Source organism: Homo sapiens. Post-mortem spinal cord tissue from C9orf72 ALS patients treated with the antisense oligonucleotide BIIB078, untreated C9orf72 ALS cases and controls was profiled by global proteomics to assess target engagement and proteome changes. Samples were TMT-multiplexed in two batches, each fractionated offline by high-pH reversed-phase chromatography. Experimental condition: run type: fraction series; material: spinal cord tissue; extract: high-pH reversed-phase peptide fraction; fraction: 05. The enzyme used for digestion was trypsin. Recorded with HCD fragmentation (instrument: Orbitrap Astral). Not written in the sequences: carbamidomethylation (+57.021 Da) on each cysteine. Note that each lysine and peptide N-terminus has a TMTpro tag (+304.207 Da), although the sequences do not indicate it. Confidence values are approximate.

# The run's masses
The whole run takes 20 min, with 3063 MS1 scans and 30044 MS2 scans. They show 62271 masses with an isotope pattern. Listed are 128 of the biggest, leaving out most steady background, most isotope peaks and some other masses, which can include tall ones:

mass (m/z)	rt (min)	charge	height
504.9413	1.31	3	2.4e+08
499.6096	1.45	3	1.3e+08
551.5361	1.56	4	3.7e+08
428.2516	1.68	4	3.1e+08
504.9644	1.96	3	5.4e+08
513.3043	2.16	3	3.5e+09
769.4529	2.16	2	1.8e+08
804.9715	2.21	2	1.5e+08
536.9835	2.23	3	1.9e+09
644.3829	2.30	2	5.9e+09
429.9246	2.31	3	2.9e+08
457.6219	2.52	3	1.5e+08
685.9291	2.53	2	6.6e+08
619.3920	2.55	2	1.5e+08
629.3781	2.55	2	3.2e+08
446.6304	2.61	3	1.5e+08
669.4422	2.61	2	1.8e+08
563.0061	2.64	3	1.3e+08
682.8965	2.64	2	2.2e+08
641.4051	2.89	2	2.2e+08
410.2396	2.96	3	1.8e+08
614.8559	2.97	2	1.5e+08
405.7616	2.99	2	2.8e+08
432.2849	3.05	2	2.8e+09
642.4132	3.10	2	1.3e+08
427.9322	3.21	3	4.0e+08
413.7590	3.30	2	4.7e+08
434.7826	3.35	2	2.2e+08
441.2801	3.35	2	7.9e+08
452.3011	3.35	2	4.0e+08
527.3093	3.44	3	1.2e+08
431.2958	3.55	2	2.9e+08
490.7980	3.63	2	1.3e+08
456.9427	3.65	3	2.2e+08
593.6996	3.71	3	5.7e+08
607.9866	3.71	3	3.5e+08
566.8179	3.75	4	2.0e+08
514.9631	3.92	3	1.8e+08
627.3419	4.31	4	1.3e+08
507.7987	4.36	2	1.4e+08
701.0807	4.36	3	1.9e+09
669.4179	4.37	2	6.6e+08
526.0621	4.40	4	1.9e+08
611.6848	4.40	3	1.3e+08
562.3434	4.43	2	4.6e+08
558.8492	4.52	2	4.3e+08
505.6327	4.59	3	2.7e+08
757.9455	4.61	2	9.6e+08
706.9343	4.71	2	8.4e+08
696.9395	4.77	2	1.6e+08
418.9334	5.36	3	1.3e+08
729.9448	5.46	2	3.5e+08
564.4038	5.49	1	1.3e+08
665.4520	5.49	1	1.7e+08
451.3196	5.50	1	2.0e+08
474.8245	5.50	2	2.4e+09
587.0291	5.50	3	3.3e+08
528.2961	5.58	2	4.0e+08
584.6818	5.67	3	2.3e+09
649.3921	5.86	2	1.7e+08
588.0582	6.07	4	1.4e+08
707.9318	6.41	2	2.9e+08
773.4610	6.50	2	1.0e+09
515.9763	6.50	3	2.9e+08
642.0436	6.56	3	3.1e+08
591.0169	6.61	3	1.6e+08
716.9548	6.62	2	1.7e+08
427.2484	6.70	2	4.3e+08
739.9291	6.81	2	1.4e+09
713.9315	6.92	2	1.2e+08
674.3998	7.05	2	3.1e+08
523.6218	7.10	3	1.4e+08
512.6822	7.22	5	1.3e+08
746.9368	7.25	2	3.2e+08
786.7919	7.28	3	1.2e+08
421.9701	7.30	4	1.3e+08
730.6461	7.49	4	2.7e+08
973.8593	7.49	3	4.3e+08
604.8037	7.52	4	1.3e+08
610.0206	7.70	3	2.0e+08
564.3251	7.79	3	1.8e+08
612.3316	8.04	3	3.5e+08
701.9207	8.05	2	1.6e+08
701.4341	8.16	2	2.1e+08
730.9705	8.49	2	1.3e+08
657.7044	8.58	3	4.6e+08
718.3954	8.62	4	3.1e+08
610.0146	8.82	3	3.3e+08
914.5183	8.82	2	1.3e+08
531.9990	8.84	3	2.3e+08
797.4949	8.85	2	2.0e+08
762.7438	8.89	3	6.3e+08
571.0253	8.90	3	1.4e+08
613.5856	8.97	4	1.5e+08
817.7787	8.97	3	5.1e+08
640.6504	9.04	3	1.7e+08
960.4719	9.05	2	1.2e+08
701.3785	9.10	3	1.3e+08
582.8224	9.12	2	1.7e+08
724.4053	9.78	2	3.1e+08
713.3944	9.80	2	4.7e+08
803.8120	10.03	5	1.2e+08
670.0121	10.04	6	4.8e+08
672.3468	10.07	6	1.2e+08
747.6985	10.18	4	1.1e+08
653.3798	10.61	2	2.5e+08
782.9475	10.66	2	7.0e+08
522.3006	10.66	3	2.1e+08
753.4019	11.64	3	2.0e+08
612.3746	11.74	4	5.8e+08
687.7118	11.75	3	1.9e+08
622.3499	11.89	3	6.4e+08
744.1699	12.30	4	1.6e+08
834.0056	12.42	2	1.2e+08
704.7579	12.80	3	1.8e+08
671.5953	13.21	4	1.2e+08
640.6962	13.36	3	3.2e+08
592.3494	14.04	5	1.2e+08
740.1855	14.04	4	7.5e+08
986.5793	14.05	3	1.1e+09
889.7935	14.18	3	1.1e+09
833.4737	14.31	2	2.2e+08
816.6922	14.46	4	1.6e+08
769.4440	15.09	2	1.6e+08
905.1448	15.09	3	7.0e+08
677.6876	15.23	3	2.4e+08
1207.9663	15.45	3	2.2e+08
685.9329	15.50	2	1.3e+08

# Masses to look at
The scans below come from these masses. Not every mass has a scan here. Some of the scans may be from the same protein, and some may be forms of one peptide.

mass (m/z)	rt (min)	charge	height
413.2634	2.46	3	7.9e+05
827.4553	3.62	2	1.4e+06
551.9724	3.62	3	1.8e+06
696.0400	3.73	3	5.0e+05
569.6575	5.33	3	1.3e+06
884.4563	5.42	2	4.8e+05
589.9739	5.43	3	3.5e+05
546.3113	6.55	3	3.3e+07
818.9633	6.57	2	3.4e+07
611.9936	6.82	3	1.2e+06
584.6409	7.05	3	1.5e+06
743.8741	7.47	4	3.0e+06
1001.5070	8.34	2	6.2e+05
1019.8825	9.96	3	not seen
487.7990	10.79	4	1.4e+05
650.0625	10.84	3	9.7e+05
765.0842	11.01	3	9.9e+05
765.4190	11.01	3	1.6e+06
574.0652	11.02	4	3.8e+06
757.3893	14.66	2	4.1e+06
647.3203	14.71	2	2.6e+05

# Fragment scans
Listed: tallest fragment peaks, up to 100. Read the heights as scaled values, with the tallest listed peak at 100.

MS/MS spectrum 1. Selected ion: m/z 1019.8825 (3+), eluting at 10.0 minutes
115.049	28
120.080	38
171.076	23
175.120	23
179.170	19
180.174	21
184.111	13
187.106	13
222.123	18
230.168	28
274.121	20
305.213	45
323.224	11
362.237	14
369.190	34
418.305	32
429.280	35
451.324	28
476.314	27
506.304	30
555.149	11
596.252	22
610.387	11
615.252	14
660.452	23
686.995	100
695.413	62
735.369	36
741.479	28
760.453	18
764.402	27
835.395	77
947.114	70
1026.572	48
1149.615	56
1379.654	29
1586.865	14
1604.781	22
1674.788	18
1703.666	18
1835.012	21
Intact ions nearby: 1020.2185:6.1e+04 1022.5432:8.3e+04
Potential peptides: no confident match

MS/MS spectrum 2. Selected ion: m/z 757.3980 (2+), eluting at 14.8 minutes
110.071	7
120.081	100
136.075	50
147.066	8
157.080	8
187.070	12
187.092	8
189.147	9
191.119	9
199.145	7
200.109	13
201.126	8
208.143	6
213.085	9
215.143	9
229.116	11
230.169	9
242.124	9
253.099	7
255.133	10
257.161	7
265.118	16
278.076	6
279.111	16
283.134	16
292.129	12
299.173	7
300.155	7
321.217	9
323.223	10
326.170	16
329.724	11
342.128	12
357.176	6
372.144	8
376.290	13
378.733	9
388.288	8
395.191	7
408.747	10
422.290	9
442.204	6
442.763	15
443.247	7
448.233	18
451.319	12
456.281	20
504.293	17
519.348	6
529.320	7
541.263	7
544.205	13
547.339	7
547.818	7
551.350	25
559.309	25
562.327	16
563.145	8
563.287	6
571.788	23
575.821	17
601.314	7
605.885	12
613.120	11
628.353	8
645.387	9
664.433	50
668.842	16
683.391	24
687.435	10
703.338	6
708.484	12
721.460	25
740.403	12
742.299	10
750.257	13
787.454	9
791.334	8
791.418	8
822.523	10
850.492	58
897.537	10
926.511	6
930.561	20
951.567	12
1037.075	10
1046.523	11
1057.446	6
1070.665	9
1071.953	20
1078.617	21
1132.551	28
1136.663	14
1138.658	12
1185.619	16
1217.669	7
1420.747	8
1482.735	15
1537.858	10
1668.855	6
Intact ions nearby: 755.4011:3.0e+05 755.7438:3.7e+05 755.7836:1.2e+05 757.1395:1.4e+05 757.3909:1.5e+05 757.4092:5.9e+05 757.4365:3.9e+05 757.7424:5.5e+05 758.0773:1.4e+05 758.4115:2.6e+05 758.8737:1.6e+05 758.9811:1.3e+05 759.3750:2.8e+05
Potential peptides:
- VFIGEFAYTY, probable
Ion assignments: 120.081 (immonium F); 136.075 (immonium Y); 265.118 (y2-18); 283.134 (y2); 300.155 (int(IGE)); 376.290 (a1); 551.350 (b2); 664.433 (b3); 721.460 (b4); 850.492 (b5)

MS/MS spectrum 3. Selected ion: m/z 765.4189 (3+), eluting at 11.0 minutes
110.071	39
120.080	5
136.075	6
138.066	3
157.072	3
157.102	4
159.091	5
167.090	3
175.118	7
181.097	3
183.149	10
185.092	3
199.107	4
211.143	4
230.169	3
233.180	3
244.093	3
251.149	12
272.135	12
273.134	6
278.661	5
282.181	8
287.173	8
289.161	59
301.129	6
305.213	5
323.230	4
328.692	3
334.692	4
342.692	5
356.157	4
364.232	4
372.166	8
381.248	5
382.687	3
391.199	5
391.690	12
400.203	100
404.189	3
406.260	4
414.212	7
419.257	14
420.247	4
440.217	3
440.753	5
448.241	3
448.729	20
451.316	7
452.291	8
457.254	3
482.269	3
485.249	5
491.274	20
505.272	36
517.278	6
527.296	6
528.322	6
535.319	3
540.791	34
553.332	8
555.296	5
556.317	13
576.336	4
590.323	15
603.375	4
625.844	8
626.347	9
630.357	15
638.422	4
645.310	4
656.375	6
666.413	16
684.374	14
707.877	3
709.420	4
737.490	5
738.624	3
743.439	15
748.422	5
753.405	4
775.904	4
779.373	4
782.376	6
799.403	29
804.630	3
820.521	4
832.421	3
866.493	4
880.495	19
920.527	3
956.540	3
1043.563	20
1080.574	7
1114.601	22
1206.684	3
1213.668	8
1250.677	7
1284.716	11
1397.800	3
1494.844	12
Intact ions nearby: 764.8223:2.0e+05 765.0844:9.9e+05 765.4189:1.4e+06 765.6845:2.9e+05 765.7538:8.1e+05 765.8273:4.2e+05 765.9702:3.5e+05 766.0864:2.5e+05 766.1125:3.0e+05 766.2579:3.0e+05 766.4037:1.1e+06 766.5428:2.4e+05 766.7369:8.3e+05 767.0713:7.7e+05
Potential peptides:
- NHQDPLAVAYHLIIDNR picked at isotope +1, secure
Ion assignments: 110.071 (immonium H); 136.075 (immonium Y); 175.118 (y1); 183.149 (int(PL-28)); 211.143 (int(PL)); 244.093 (int(QD)); 251.149 (int(HL)); 272.135 (y2-17); 273.134 (int(YH-28)); 278.661 (b2^2); 282.181 (int(PLA)); 289.161 (y2); 301.129 (int(YH)); 305.213 (whole tag); 342.692 (b3^2); 364.232 (int(HLI)); 372.166 (int(AYH)); 381.248 (int(PLAV)); 391.199 (b4-18^2); 391.690 (b4-17^2); 400.203 (b4^2); 404.189 (y3); 414.212 (int(YHL)); 419.257 (b1); 440.217 (b5-17^2); 440.753 (y7^2); 448.729 (b5^2); 485.249 (int(AYHL)); 505.272 (b6^2); 517.278 (y4); 527.296 (int(YHLI)); 528.322 (a2); 540.791 (b7^2); 556.317 (b2); 590.323 (b8^2); 625.844 (b9^2); 626.347 (b9^2 13C); 630.357 (y5); 656.375 (a3); 684.374 (b3); 743.439 (y6); 775.904 (b11^2); 782.376 (b4-17); 799.403 (b4); 880.495 (y7); 1043.563 (y8); 1080.574 (b7); 1114.601 (y9); 1213.668 (y10); 1250.677 (b9); 1284.716 (y11); 1397.800 (y12); 1494.844 (y13)

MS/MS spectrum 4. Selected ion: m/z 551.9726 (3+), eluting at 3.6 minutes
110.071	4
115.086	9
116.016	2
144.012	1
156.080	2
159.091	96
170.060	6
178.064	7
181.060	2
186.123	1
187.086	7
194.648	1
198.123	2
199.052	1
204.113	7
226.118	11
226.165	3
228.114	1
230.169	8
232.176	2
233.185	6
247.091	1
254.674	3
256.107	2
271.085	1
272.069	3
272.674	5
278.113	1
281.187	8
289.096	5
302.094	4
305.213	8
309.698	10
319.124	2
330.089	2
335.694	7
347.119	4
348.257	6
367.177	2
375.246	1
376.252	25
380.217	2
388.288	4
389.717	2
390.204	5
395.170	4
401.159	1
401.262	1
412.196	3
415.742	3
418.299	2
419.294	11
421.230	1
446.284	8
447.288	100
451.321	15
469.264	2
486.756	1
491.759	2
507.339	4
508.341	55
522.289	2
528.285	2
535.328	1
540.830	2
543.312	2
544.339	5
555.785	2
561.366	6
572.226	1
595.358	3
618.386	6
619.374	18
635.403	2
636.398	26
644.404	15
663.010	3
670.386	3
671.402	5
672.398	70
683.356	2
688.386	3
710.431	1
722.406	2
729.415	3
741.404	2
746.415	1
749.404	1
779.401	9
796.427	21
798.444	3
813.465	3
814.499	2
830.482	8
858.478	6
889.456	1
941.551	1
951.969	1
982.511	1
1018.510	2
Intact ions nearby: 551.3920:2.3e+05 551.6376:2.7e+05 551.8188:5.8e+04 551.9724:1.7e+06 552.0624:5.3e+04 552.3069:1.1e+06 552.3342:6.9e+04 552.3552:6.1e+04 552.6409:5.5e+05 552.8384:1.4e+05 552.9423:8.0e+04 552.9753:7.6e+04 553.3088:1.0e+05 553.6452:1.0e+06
Potential peptides:
- AAPQWCQGK, secure
Ion assignments: 159.091 (immonium W); 198.123 (int(PQ-28)); 226.118 (int(PQ)); 226.165 (y1^2); 254.674 (y2^2); 289.096 (int(CQ)); 305.213 (whole tag); 319.124 (int(WC-28)); 347.119 (int(WC)); 348.257 (a1); 376.252 (b1); 390.204 (y4-17^2); 412.196 (int(PQW)); 419.294 (a2); 447.288 (b2); 451.321 (y1); 491.759 (y5^2); 508.341 (y2); 544.339 (b3); 555.785 (y6^2); 572.226 (int(PQWC)); 618.386 (y3-18); 619.374 (y3-17); 636.398 (y3); 644.404 (a4); 672.398 (b4); 779.401 (y4-17); 796.427 (y4); 830.482 (a5); 858.478 (b5); 982.511 (y5); 1018.510 (b6)

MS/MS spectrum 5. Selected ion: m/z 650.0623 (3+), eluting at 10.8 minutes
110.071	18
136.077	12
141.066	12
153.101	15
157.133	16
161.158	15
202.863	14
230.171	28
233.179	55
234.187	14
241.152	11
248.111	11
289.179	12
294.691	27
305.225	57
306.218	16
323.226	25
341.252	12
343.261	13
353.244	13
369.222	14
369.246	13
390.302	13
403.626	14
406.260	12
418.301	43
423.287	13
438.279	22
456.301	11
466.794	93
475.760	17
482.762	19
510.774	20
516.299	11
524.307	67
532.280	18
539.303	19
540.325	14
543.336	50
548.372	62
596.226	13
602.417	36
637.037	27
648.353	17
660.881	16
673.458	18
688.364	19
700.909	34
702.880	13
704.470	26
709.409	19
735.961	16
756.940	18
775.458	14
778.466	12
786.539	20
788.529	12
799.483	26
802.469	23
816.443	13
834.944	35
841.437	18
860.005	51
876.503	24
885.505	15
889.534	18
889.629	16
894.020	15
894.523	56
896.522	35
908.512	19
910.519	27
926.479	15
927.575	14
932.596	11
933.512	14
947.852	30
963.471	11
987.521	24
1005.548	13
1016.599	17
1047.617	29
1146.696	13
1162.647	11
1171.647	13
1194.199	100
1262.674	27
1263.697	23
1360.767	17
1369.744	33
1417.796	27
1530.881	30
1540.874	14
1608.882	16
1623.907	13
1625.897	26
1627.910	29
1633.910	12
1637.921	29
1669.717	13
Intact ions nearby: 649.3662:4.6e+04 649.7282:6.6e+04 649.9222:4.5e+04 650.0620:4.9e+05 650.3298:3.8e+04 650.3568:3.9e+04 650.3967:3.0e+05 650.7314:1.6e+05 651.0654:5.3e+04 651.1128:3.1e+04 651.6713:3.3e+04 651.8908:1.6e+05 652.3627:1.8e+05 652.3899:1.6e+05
Potential peptides:
- LLAAIDDIDRPK, secure
Ion assignments: 390.302 (a1); 418.301 (b1); 466.794 (y5^2); 524.307 (y6^2); 548.372 (y2); 602.417 (b3); 673.458 (b4); 700.909 (b10^2); 704.470 (y3); 709.409 (y10^2); 756.940 (y11-18^2); 786.539 (b5); 802.469 (y4-17); 932.596 (y5); 1016.599 (b7); 1047.617 (y6); 1162.647 (y7); 1417.796 (y10); 1530.881 (y11)

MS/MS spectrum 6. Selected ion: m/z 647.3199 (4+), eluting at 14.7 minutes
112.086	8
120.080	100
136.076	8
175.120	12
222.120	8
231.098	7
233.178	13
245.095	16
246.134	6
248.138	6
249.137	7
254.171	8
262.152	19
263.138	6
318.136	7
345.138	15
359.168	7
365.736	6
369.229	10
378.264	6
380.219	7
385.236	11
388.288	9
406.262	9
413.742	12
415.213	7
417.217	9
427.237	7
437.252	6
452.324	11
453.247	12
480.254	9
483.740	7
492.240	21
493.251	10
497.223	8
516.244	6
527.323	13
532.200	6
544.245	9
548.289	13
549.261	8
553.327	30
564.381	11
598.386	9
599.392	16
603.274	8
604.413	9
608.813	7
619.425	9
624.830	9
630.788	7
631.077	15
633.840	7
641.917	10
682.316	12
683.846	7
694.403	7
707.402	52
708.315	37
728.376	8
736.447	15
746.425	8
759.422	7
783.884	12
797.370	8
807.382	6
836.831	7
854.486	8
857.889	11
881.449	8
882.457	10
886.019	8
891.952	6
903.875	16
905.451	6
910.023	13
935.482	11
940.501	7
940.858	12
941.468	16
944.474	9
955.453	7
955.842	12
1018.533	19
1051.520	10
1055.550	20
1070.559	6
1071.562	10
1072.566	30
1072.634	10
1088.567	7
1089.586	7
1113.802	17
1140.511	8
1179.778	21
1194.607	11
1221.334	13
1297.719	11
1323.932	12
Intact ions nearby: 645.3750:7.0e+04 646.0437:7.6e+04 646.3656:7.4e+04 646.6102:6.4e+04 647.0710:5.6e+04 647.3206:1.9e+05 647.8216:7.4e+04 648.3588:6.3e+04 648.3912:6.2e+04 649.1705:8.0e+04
Potential peptides:
- TFPGFFSPM(ox)LGEFVSETESR picked at isotope +1, probable
- TFPGFFSP(ox)MLGEFVSETESR picked at isotope +1, outside chance
Ion assignments (best match): 112.086 (immonium R-17); 120.080 (immonium F); 175.120 (y1); 262.152 (y2); 378.264 (a1); 406.262 (b1); 492.240 (y4); 544.245 (int(PM(ox)LGE)); 553.327 (b2); 603.274 (y5-18); 707.402 (b4); 708.315 (y6); 807.382 (y7); 857.889 (y15-17^2); 1070.559 (b7-18); 1071.562 (b7-18 13C); 1088.567 (b7); 1140.511 (y10)

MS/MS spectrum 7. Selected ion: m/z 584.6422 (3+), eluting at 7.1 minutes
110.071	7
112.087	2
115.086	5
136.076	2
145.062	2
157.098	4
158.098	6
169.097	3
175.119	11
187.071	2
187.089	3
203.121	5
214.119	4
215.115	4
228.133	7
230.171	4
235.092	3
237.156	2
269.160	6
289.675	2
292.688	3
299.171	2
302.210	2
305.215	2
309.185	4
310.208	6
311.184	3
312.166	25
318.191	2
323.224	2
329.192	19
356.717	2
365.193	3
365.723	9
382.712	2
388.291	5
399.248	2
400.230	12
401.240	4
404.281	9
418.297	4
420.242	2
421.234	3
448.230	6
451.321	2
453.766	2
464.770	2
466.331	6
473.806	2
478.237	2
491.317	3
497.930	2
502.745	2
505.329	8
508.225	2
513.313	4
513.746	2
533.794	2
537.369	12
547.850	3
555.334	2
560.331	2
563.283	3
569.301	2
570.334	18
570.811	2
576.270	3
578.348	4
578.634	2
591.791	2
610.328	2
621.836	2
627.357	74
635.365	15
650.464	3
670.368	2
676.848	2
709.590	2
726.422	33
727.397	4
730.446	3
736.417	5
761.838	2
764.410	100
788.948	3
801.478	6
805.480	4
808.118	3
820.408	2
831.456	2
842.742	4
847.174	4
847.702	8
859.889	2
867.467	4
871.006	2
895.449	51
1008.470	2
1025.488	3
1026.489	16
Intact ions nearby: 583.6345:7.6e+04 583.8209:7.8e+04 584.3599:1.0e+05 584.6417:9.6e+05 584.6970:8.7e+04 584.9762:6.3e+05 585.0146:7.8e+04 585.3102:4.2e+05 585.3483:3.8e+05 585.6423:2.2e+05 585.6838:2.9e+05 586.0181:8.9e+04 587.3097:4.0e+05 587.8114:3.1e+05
Potential peptides:
- VSSGEMMVGGLAPGR, secure
Ion assignments: 112.087 (immonium R-17); 145.062 (int(SG)); 157.098 (int(VG)); 169.097 (int(AP)); 175.119 (y1); 187.071 (int(GE)); 214.119 (int(VGG)); 215.115 (y2-17); 228.133 (int(GGL)); 299.171 (int(GGLA)); 305.215 (whole tag); 311.184 (y3-18); 312.166 (y3-17); 329.192 (y3); 400.230 (y4); 404.281 (b1); 491.317 (b2); 513.313 (y5); 560.331 (b3-18); 570.334 (y6); 578.348 (b3); 578.634 (p-18^3); 610.328 (y7-17); 627.357 (y7); 635.365 (b4); 726.422 (y8); 736.417 (a5); 764.410 (b5); 895.449 (b6); 1008.470 (b7-18); 1026.489 (b7)

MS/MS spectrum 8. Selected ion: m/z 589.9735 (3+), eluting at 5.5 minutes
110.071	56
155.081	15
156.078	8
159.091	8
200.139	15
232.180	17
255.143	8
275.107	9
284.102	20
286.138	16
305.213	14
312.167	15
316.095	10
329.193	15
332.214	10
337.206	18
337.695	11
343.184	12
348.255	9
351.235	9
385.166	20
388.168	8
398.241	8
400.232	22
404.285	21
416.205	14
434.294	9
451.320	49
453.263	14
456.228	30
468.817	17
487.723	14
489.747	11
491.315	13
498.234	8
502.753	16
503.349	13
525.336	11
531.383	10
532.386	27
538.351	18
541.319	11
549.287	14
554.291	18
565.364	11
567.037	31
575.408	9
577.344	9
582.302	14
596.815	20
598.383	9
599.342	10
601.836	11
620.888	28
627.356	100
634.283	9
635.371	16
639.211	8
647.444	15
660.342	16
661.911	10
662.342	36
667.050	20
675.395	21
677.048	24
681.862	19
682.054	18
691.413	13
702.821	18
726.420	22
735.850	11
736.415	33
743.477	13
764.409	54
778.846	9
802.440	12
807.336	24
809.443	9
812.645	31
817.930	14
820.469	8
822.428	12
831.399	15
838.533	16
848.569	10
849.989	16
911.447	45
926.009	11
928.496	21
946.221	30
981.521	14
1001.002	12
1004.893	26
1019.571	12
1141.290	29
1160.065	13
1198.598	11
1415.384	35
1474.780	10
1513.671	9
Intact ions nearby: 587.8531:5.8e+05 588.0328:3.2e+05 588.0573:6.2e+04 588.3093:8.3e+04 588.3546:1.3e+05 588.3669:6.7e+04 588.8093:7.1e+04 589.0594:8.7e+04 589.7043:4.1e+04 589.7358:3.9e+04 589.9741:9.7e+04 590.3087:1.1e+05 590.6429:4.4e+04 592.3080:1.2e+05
Against scan 7, this peptide measures about 15.99 Da heavier. The peaks in common include scan 7's b1, b2, b4, b5, y3, y4, y7 and y8. Moved by the same mass: that scan's b6 to 911.447.
Potential peptides:
- VSSGEM(ox)MVGGLAPGR, secure
Ion assignments: 305.213 (whole tag); 312.167 (y3-17); 329.193 (y3); 400.232 (y4); 404.285 (b1); 491.315 (b2); 502.753 (y10^2); 627.356 (y7); 635.371 (b4); 726.420 (y8); 736.415 (a5); 764.409 (b5); 911.447 (b6); 1198.598 (b9)

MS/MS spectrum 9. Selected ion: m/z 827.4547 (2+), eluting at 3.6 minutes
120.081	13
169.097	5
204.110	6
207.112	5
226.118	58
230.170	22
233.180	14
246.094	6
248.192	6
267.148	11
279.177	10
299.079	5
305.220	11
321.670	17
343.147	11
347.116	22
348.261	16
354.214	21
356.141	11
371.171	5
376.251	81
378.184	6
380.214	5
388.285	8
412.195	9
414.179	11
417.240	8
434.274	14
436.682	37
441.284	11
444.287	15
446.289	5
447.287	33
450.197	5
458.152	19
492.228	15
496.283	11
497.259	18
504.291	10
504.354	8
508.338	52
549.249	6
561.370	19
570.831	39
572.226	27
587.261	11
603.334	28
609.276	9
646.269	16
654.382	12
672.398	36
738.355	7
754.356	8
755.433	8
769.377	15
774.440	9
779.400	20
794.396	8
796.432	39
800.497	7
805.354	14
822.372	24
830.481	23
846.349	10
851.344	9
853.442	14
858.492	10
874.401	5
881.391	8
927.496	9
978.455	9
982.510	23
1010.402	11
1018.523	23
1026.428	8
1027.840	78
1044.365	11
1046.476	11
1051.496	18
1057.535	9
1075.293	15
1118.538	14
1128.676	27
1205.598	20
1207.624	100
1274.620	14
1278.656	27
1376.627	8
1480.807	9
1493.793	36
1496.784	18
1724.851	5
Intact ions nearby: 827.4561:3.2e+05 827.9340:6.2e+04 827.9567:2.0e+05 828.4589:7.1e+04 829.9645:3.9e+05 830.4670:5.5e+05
Same neutral mass as scan 4, at another charge and at about the same time. Shared peaks include scan 4's b1, b2, b4, b5, b6, y2, y4 and y5.
Potential peptides:
- AAPQWCQGK, secure
Ion assignments: 348.261 (a1); 376.251 (b1); 412.195 (int(PQW)); 447.287 (b2); 508.338 (y2); 572.226 (int(PQWC)); 654.382 (b4-18); 672.398 (b4); 779.400 (y4-17); 796.432 (y4); 830.481 (a5); 858.492 (b5); 982.510 (y5); 1018.523 (b6); 1207.624 (y7); 1278.656 (y8)

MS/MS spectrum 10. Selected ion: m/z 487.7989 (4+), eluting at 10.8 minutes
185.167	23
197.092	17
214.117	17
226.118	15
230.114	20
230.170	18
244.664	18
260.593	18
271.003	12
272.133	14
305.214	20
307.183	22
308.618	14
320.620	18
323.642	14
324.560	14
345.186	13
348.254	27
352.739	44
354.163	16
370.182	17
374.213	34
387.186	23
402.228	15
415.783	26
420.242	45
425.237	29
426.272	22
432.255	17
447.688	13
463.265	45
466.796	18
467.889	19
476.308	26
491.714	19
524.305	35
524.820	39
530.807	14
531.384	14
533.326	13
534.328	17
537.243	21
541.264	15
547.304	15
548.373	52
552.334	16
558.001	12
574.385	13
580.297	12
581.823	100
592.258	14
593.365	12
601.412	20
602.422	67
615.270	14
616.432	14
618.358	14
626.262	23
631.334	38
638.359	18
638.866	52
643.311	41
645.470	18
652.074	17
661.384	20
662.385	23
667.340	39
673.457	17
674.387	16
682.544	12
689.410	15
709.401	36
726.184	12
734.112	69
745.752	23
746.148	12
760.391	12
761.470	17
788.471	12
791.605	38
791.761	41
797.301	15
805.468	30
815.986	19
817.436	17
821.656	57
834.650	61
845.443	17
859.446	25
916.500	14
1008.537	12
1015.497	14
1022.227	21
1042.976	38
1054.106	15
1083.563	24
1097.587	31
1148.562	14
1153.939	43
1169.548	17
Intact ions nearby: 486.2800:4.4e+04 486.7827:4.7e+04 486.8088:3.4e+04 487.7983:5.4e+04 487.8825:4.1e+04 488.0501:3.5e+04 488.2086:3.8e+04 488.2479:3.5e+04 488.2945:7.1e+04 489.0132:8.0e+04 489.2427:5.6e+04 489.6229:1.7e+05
Same neutral mass as scan 5, in a different charge state and at about the same time. Shared peaks include that scan's b3, b4, y2, y5^2, y6^2 and y10^2.
Potential peptides:
- LLAAIDDIDRPK, secure
Ion assignments: 305.214 (whole tag); 352.739 (y3^2); 466.796 (y5^2); 524.305 (y6^2); 531.384 (b2); 548.373 (y2); 581.823 (y7^2); 602.422 (b3); 638.359 (y8^2); 673.457 (b4); 709.401 (y10^2)

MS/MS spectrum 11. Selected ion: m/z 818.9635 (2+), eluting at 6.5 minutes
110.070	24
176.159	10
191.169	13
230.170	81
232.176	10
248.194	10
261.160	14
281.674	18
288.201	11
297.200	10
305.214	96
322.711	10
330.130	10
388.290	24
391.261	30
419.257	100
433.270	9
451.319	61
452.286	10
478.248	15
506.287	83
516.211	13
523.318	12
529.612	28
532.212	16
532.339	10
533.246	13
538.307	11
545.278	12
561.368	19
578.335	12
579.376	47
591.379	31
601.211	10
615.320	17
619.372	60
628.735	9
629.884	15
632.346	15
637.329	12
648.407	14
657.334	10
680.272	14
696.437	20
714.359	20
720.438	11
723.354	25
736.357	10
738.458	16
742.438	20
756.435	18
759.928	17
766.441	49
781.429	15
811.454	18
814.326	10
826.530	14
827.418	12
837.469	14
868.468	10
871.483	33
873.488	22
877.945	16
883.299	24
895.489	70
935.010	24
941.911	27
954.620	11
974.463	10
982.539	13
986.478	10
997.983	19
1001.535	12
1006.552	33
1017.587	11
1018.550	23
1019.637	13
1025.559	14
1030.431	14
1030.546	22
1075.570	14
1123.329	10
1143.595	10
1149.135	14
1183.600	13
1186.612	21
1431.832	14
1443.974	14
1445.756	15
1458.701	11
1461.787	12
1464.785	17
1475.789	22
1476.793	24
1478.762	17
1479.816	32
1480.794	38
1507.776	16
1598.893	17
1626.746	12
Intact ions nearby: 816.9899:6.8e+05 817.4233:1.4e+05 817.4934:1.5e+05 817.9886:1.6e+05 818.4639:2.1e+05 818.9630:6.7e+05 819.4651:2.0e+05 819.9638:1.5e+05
Potential peptides:
- NSLFEYQK, secure
Ion assignments: 305.214 (whole tag); 391.261 (a1); 419.257 (b1); 451.319 (y1); 506.287 (b2); 561.368 (y2-18); 579.376 (y2); 591.379 (a3); 619.372 (b3); 742.438 (y3); 766.441 (b4); 871.483 (y4); 895.489 (b5); 1018.550 (y5); 1186.612 (b7)

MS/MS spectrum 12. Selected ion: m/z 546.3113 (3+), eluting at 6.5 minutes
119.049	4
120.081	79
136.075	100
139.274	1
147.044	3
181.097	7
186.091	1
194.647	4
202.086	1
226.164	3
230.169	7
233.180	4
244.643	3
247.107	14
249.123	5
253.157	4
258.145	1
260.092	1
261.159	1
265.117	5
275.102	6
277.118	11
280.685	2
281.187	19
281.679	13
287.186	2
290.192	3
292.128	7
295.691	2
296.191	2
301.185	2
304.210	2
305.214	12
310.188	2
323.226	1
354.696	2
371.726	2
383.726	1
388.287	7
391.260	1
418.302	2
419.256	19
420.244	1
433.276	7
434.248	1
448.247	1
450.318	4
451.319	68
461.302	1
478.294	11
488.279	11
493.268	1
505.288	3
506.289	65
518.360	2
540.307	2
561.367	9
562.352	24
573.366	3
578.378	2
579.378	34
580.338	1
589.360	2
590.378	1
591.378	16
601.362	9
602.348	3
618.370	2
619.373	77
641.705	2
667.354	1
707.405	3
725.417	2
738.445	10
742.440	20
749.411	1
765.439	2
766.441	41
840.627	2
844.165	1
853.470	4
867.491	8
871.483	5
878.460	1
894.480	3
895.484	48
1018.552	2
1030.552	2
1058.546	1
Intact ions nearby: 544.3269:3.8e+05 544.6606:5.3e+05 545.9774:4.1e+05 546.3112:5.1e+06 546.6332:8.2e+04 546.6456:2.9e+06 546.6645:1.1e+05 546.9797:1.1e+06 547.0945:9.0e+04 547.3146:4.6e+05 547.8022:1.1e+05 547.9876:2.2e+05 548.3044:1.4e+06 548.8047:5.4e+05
The same neutral mass as scan 11, in a different charge state and at about the same time. Shared peaks include that scan's b3, b4, b5, y1, y2, y3, y4 and y5.
Potential peptides:
- NSLFEYQK, secure
Ion assignments: 120.081 (immonium F); 136.075 (immonium Y); 226.164 (y1^2); 249.123 (int(FE-28)); 261.159 (int(LF)); 277.118 (int(FE)); 281.679 (y2-17^2); 290.192 (y2^2); 292.128 (int(YQ)); 305.214 (whole tag); 371.726 (y3^2); 391.260 (a1); 419.256 (b1); 451.319 (y1); 478.294 (a2); 488.279 (b2-18); 506.289 (b2); 540.307 (p-18^3); 561.367 (y2-18); 562.352 (y2-17); 579.378 (y2); 591.378 (a3); 601.362 (b3-18); 602.348 (b3-17); 619.373 (b3); 725.417 (y3-17); 738.445 (a4); 742.440 (y3); 749.411 (b4-17); 766.441 (b4); 853.470 (y4-18); 867.491 (a5); 871.483 (y4); 878.460 (b5-17); 895.484 (b5); 1018.552 (y5); 1030.552 (a6); 1058.546 (b6)

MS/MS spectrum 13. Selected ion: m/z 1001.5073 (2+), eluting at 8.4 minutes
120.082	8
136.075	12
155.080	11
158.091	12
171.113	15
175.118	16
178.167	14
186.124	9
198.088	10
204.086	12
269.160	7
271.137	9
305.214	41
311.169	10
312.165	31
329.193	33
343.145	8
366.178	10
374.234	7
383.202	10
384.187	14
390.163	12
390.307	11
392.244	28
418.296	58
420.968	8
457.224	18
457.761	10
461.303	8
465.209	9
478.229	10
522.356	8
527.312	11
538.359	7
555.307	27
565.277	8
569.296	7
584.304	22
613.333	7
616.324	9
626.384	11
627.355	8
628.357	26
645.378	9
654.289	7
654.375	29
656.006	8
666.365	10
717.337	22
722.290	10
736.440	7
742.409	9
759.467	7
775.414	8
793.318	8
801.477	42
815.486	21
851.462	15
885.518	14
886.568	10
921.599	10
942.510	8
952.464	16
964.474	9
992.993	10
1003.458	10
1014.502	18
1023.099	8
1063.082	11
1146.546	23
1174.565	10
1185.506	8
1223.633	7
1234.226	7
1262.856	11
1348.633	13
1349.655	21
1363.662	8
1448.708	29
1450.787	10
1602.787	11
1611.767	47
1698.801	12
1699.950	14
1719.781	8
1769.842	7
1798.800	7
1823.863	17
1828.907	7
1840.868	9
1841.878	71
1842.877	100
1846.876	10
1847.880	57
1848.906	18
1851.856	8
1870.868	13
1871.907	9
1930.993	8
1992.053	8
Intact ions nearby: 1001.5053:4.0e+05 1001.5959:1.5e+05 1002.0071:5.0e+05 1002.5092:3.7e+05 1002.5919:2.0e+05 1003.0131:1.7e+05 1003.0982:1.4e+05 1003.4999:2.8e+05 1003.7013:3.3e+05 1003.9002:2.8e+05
Relative to scan 7, the neutral mass is about 250.10 Da heavier. Shared peaks include that scan's y1, y3 and y7. Moved by the same mass: scan 7's b1 to 654.375 (b3 here), b5 to 1014.502 (b7 here).
Potential peptides:
- SYVSSGEMMVGGLAPGR, secure
Ion assignments: 136.075 (immonium Y); 158.091 (y1-17); 175.118 (y1); 305.214 (whole tag); 312.165 (y3-17); 329.193 (y3); 383.202 (y4-17); 392.244 (b1); 527.312 (a2); 555.307 (b2); 626.384 (a3); 627.355 (y7); 654.375 (b3); 992.993 (p-17^2); 1014.502 (b7); 1174.565 (y12); 1348.633 (y14); 1602.787 (b13)

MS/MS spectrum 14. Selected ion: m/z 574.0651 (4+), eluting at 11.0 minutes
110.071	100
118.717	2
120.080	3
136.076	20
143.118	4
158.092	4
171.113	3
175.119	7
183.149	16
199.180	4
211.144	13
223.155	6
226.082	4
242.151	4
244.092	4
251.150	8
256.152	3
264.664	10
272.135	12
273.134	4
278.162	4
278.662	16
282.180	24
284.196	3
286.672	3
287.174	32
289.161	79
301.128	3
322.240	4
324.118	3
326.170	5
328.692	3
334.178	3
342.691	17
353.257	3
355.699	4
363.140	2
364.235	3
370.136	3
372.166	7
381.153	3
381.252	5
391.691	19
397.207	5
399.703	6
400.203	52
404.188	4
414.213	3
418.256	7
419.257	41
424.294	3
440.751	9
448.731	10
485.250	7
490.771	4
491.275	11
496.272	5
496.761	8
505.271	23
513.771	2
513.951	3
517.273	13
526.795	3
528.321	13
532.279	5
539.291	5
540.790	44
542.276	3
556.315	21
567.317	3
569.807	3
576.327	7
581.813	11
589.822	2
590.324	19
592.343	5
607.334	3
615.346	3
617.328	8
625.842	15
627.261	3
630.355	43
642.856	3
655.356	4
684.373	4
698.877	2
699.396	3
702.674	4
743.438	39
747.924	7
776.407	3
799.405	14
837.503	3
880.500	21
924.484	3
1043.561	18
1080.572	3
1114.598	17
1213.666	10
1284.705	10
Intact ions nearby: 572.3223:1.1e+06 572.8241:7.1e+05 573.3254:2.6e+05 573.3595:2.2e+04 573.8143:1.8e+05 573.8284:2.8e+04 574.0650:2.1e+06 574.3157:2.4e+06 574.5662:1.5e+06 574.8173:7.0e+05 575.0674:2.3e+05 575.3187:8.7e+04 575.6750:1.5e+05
Potential peptides:
- NHQDPLAVAYHLIIDNR, secure
Ion assignments: 110.071 (immonium H); 136.076 (immonium Y); 143.118 (int(AV-28)); 158.092 (y1-17); 171.113 (int(AV)); 175.119 (y1); 183.149 (int(PL-28)); 211.144 (int(PL)); 223.155 (int(HL-28)); 242.151 (int(AVA)); 244.092 (int(QD)); 251.150 (int(HL)); 272.135 (y2-17); 273.134 (int(YH-28)); 278.662 (b2^2); 282.180 (int(PLA)); 284.196 (int(LAV)); 289.161 (y2); 301.128 (int(YH)); 326.170 (int(DPL)); 334.178 (b3-17^2); 342.691 (b3^2); 364.235 (int(HLI)); 372.166 (int(AYH)); 381.153 (int(HQD)); 391.691 (b4-17^2); 397.207 (int(DPLA)); 400.203 (b4^2); 404.188 (y3); 414.213 (int(YHL)); 419.257 (b1); 440.751 (y7^2); 448.731 (b5^2); 485.250 (int(AYHL)); 496.272 (b6-18^2); 496.761 (b6-17^2); 505.271 (b6^2); 513.771 (y8-17^2); 517.273 (y4); 528.321 (a2); 532.279 (b7-17^2); 539.291 (b2-17); 540.790 (b7^2); 556.315 (b2); 569.807 (p-17^4); 581.813 (b8-17^2); 590.324 (b8^2); 607.334 (y10^2); 615.346 (int(PLAVAY)); 617.328 (b9-17^2); 625.842 (b9^2); 630.355 (y5); 642.856 (y11^2); 684.373 (b3); 699.396 (y12^2); 743.438 (y6); 747.924 (y13^2); 799.405 (b4); 880.500 (y7); 1043.561 (y8); 1080.572 (b7); 1114.598 (y9); 1213.666 (y10); 1284.705 (y11)

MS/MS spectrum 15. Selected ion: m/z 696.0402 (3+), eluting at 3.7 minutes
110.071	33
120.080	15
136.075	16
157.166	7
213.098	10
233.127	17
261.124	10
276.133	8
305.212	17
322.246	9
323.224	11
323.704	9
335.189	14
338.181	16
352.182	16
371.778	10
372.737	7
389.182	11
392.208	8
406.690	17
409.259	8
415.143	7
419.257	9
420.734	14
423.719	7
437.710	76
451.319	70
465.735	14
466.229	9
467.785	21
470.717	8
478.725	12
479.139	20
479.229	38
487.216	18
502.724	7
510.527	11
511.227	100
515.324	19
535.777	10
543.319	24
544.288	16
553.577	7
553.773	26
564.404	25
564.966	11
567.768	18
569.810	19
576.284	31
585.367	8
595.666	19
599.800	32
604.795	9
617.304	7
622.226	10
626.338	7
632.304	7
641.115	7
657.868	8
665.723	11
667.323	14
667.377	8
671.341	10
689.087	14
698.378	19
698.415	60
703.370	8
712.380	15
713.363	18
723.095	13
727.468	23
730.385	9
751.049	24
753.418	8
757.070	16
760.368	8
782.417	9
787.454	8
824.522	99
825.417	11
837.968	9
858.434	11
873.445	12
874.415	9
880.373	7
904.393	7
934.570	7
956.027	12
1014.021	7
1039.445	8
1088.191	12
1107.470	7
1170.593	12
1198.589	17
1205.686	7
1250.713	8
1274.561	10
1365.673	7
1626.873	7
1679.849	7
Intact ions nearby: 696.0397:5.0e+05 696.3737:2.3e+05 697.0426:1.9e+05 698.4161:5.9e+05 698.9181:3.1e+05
Potential peptides:
- THCGNM(ox)LQPYLK, secure
Ion assignments: 110.071 (immonium H); 136.075 (immonium Y); 305.212 (whole tag); 352.182 (b3^2); 389.182 (int(M(ox)LQ)); 437.710 (b5^2); 451.319 (y1); 479.139 (int(CGNM(ox))); 511.227 (b6^2); 515.324 (a2); 543.319 (b2); 564.404 (y2); 567.768 (b7^2); 727.468 (y3); 760.368 (b4); 824.522 (y4); 874.415 (b5); 1198.589 (b8-64)

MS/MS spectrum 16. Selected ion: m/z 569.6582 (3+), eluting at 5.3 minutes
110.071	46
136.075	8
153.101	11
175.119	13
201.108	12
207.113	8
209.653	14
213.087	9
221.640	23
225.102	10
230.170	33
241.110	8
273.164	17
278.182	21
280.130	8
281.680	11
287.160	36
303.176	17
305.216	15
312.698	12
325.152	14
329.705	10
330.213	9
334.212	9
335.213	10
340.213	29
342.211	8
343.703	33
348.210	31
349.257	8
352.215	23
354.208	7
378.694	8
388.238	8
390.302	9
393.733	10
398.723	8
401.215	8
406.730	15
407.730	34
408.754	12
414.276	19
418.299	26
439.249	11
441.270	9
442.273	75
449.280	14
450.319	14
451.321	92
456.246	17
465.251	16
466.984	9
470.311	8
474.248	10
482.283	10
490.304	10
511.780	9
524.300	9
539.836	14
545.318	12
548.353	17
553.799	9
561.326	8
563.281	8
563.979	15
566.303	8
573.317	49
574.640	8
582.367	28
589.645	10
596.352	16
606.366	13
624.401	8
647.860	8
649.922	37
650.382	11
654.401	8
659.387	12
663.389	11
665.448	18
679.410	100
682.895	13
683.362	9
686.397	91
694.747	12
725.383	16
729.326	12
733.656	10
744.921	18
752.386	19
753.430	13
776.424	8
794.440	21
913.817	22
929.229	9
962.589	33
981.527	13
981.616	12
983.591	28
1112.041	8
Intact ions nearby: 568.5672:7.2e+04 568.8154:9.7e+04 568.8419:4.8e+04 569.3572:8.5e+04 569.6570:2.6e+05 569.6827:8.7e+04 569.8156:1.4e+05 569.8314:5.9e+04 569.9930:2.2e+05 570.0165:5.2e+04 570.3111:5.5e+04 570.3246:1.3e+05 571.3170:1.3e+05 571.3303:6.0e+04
Potential peptides:
- HMLQVDPMK, secure
Ion assignments: 110.071 (immonium H); 213.087 (int(DP)); 221.640 (b1^2); 287.160 (b2^2); 305.216 (whole tag); 340.213 (y3^2); 343.703 (b3^2); 398.723 (b4-18^2); 407.730 (b4^2); 414.276 (a1); 442.273 (b1); 451.321 (y1); 456.246 (int(LQVD)); 545.318 (a2); 563.979 (p-17^3); 573.317 (b2); 582.367 (y2); 679.410 (y3); 686.397 (b3); 776.424 (y4-18); 794.440 (y4)

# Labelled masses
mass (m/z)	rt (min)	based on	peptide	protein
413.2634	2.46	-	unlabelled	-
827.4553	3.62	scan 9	AAPQWCQGK	BIN1
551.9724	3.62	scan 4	AAPQWCQGK	BIN1
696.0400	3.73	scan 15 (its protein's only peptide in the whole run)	THCGNM(ox)LQPYLK	PHYHIP (rests on one peptide)
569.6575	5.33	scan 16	HMLQVDPMK	PRKAA1
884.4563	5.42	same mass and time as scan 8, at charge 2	VSSGEM(ox)MVGGLAPGR	GFAP
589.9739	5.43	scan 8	VSSGEM(ox)MVGGLAPGR	GFAP
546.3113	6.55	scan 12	NSLFEYQK	FGA
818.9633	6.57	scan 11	NSLFEYQK	FGA
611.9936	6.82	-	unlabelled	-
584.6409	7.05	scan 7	VSSGEMMVGGLAPGR	GFAP
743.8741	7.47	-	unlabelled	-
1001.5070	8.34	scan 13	SYVSSGEMMVGGLAPGR	GFAP
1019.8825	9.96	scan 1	unlabelled	-
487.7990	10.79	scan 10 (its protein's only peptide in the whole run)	LLAAIDDIDRPK	VPS50 (rests on one peptide)
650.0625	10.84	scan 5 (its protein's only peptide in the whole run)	LLAAIDDIDRPK	VPS50 (rests on one peptide)
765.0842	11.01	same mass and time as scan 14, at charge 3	NHQDPLAVAYHLIIDNR	PRKAA1
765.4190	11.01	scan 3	NHQDPLAVAYHLIIDNR picked at isotope +1	PRKAA1
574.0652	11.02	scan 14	NHQDPLAVAYHLIIDNR	PRKAA1
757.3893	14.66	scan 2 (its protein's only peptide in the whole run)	VFIGEFAYTY	NQO1 (rests on one peptide)
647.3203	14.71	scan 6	TFPGFFSPM(ox)LGEFVSETESR picked at isotope +1 (site uncertain)	FGA

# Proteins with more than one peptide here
- Scans 3, 14 and 16: 2 peptides of 5'-AMP-activated protein kinase catalytic subunit alpha-1 (PRKAA1, Q13131). These scans cover residues 258-266 and 326-342 of its 559 residues.
- Scans 6, 11 and 12: 2 peptides of Fibrinogen alpha chain (FGA, P02671). These scans cover residues 90-97 and 528-547 of its 866 residues.
- Scans 7, 8 and 13: 2 peptides of Glial fibrillary acidic protein (GFAP, P14136). These scans cover residues 13-29 of its 432 residues.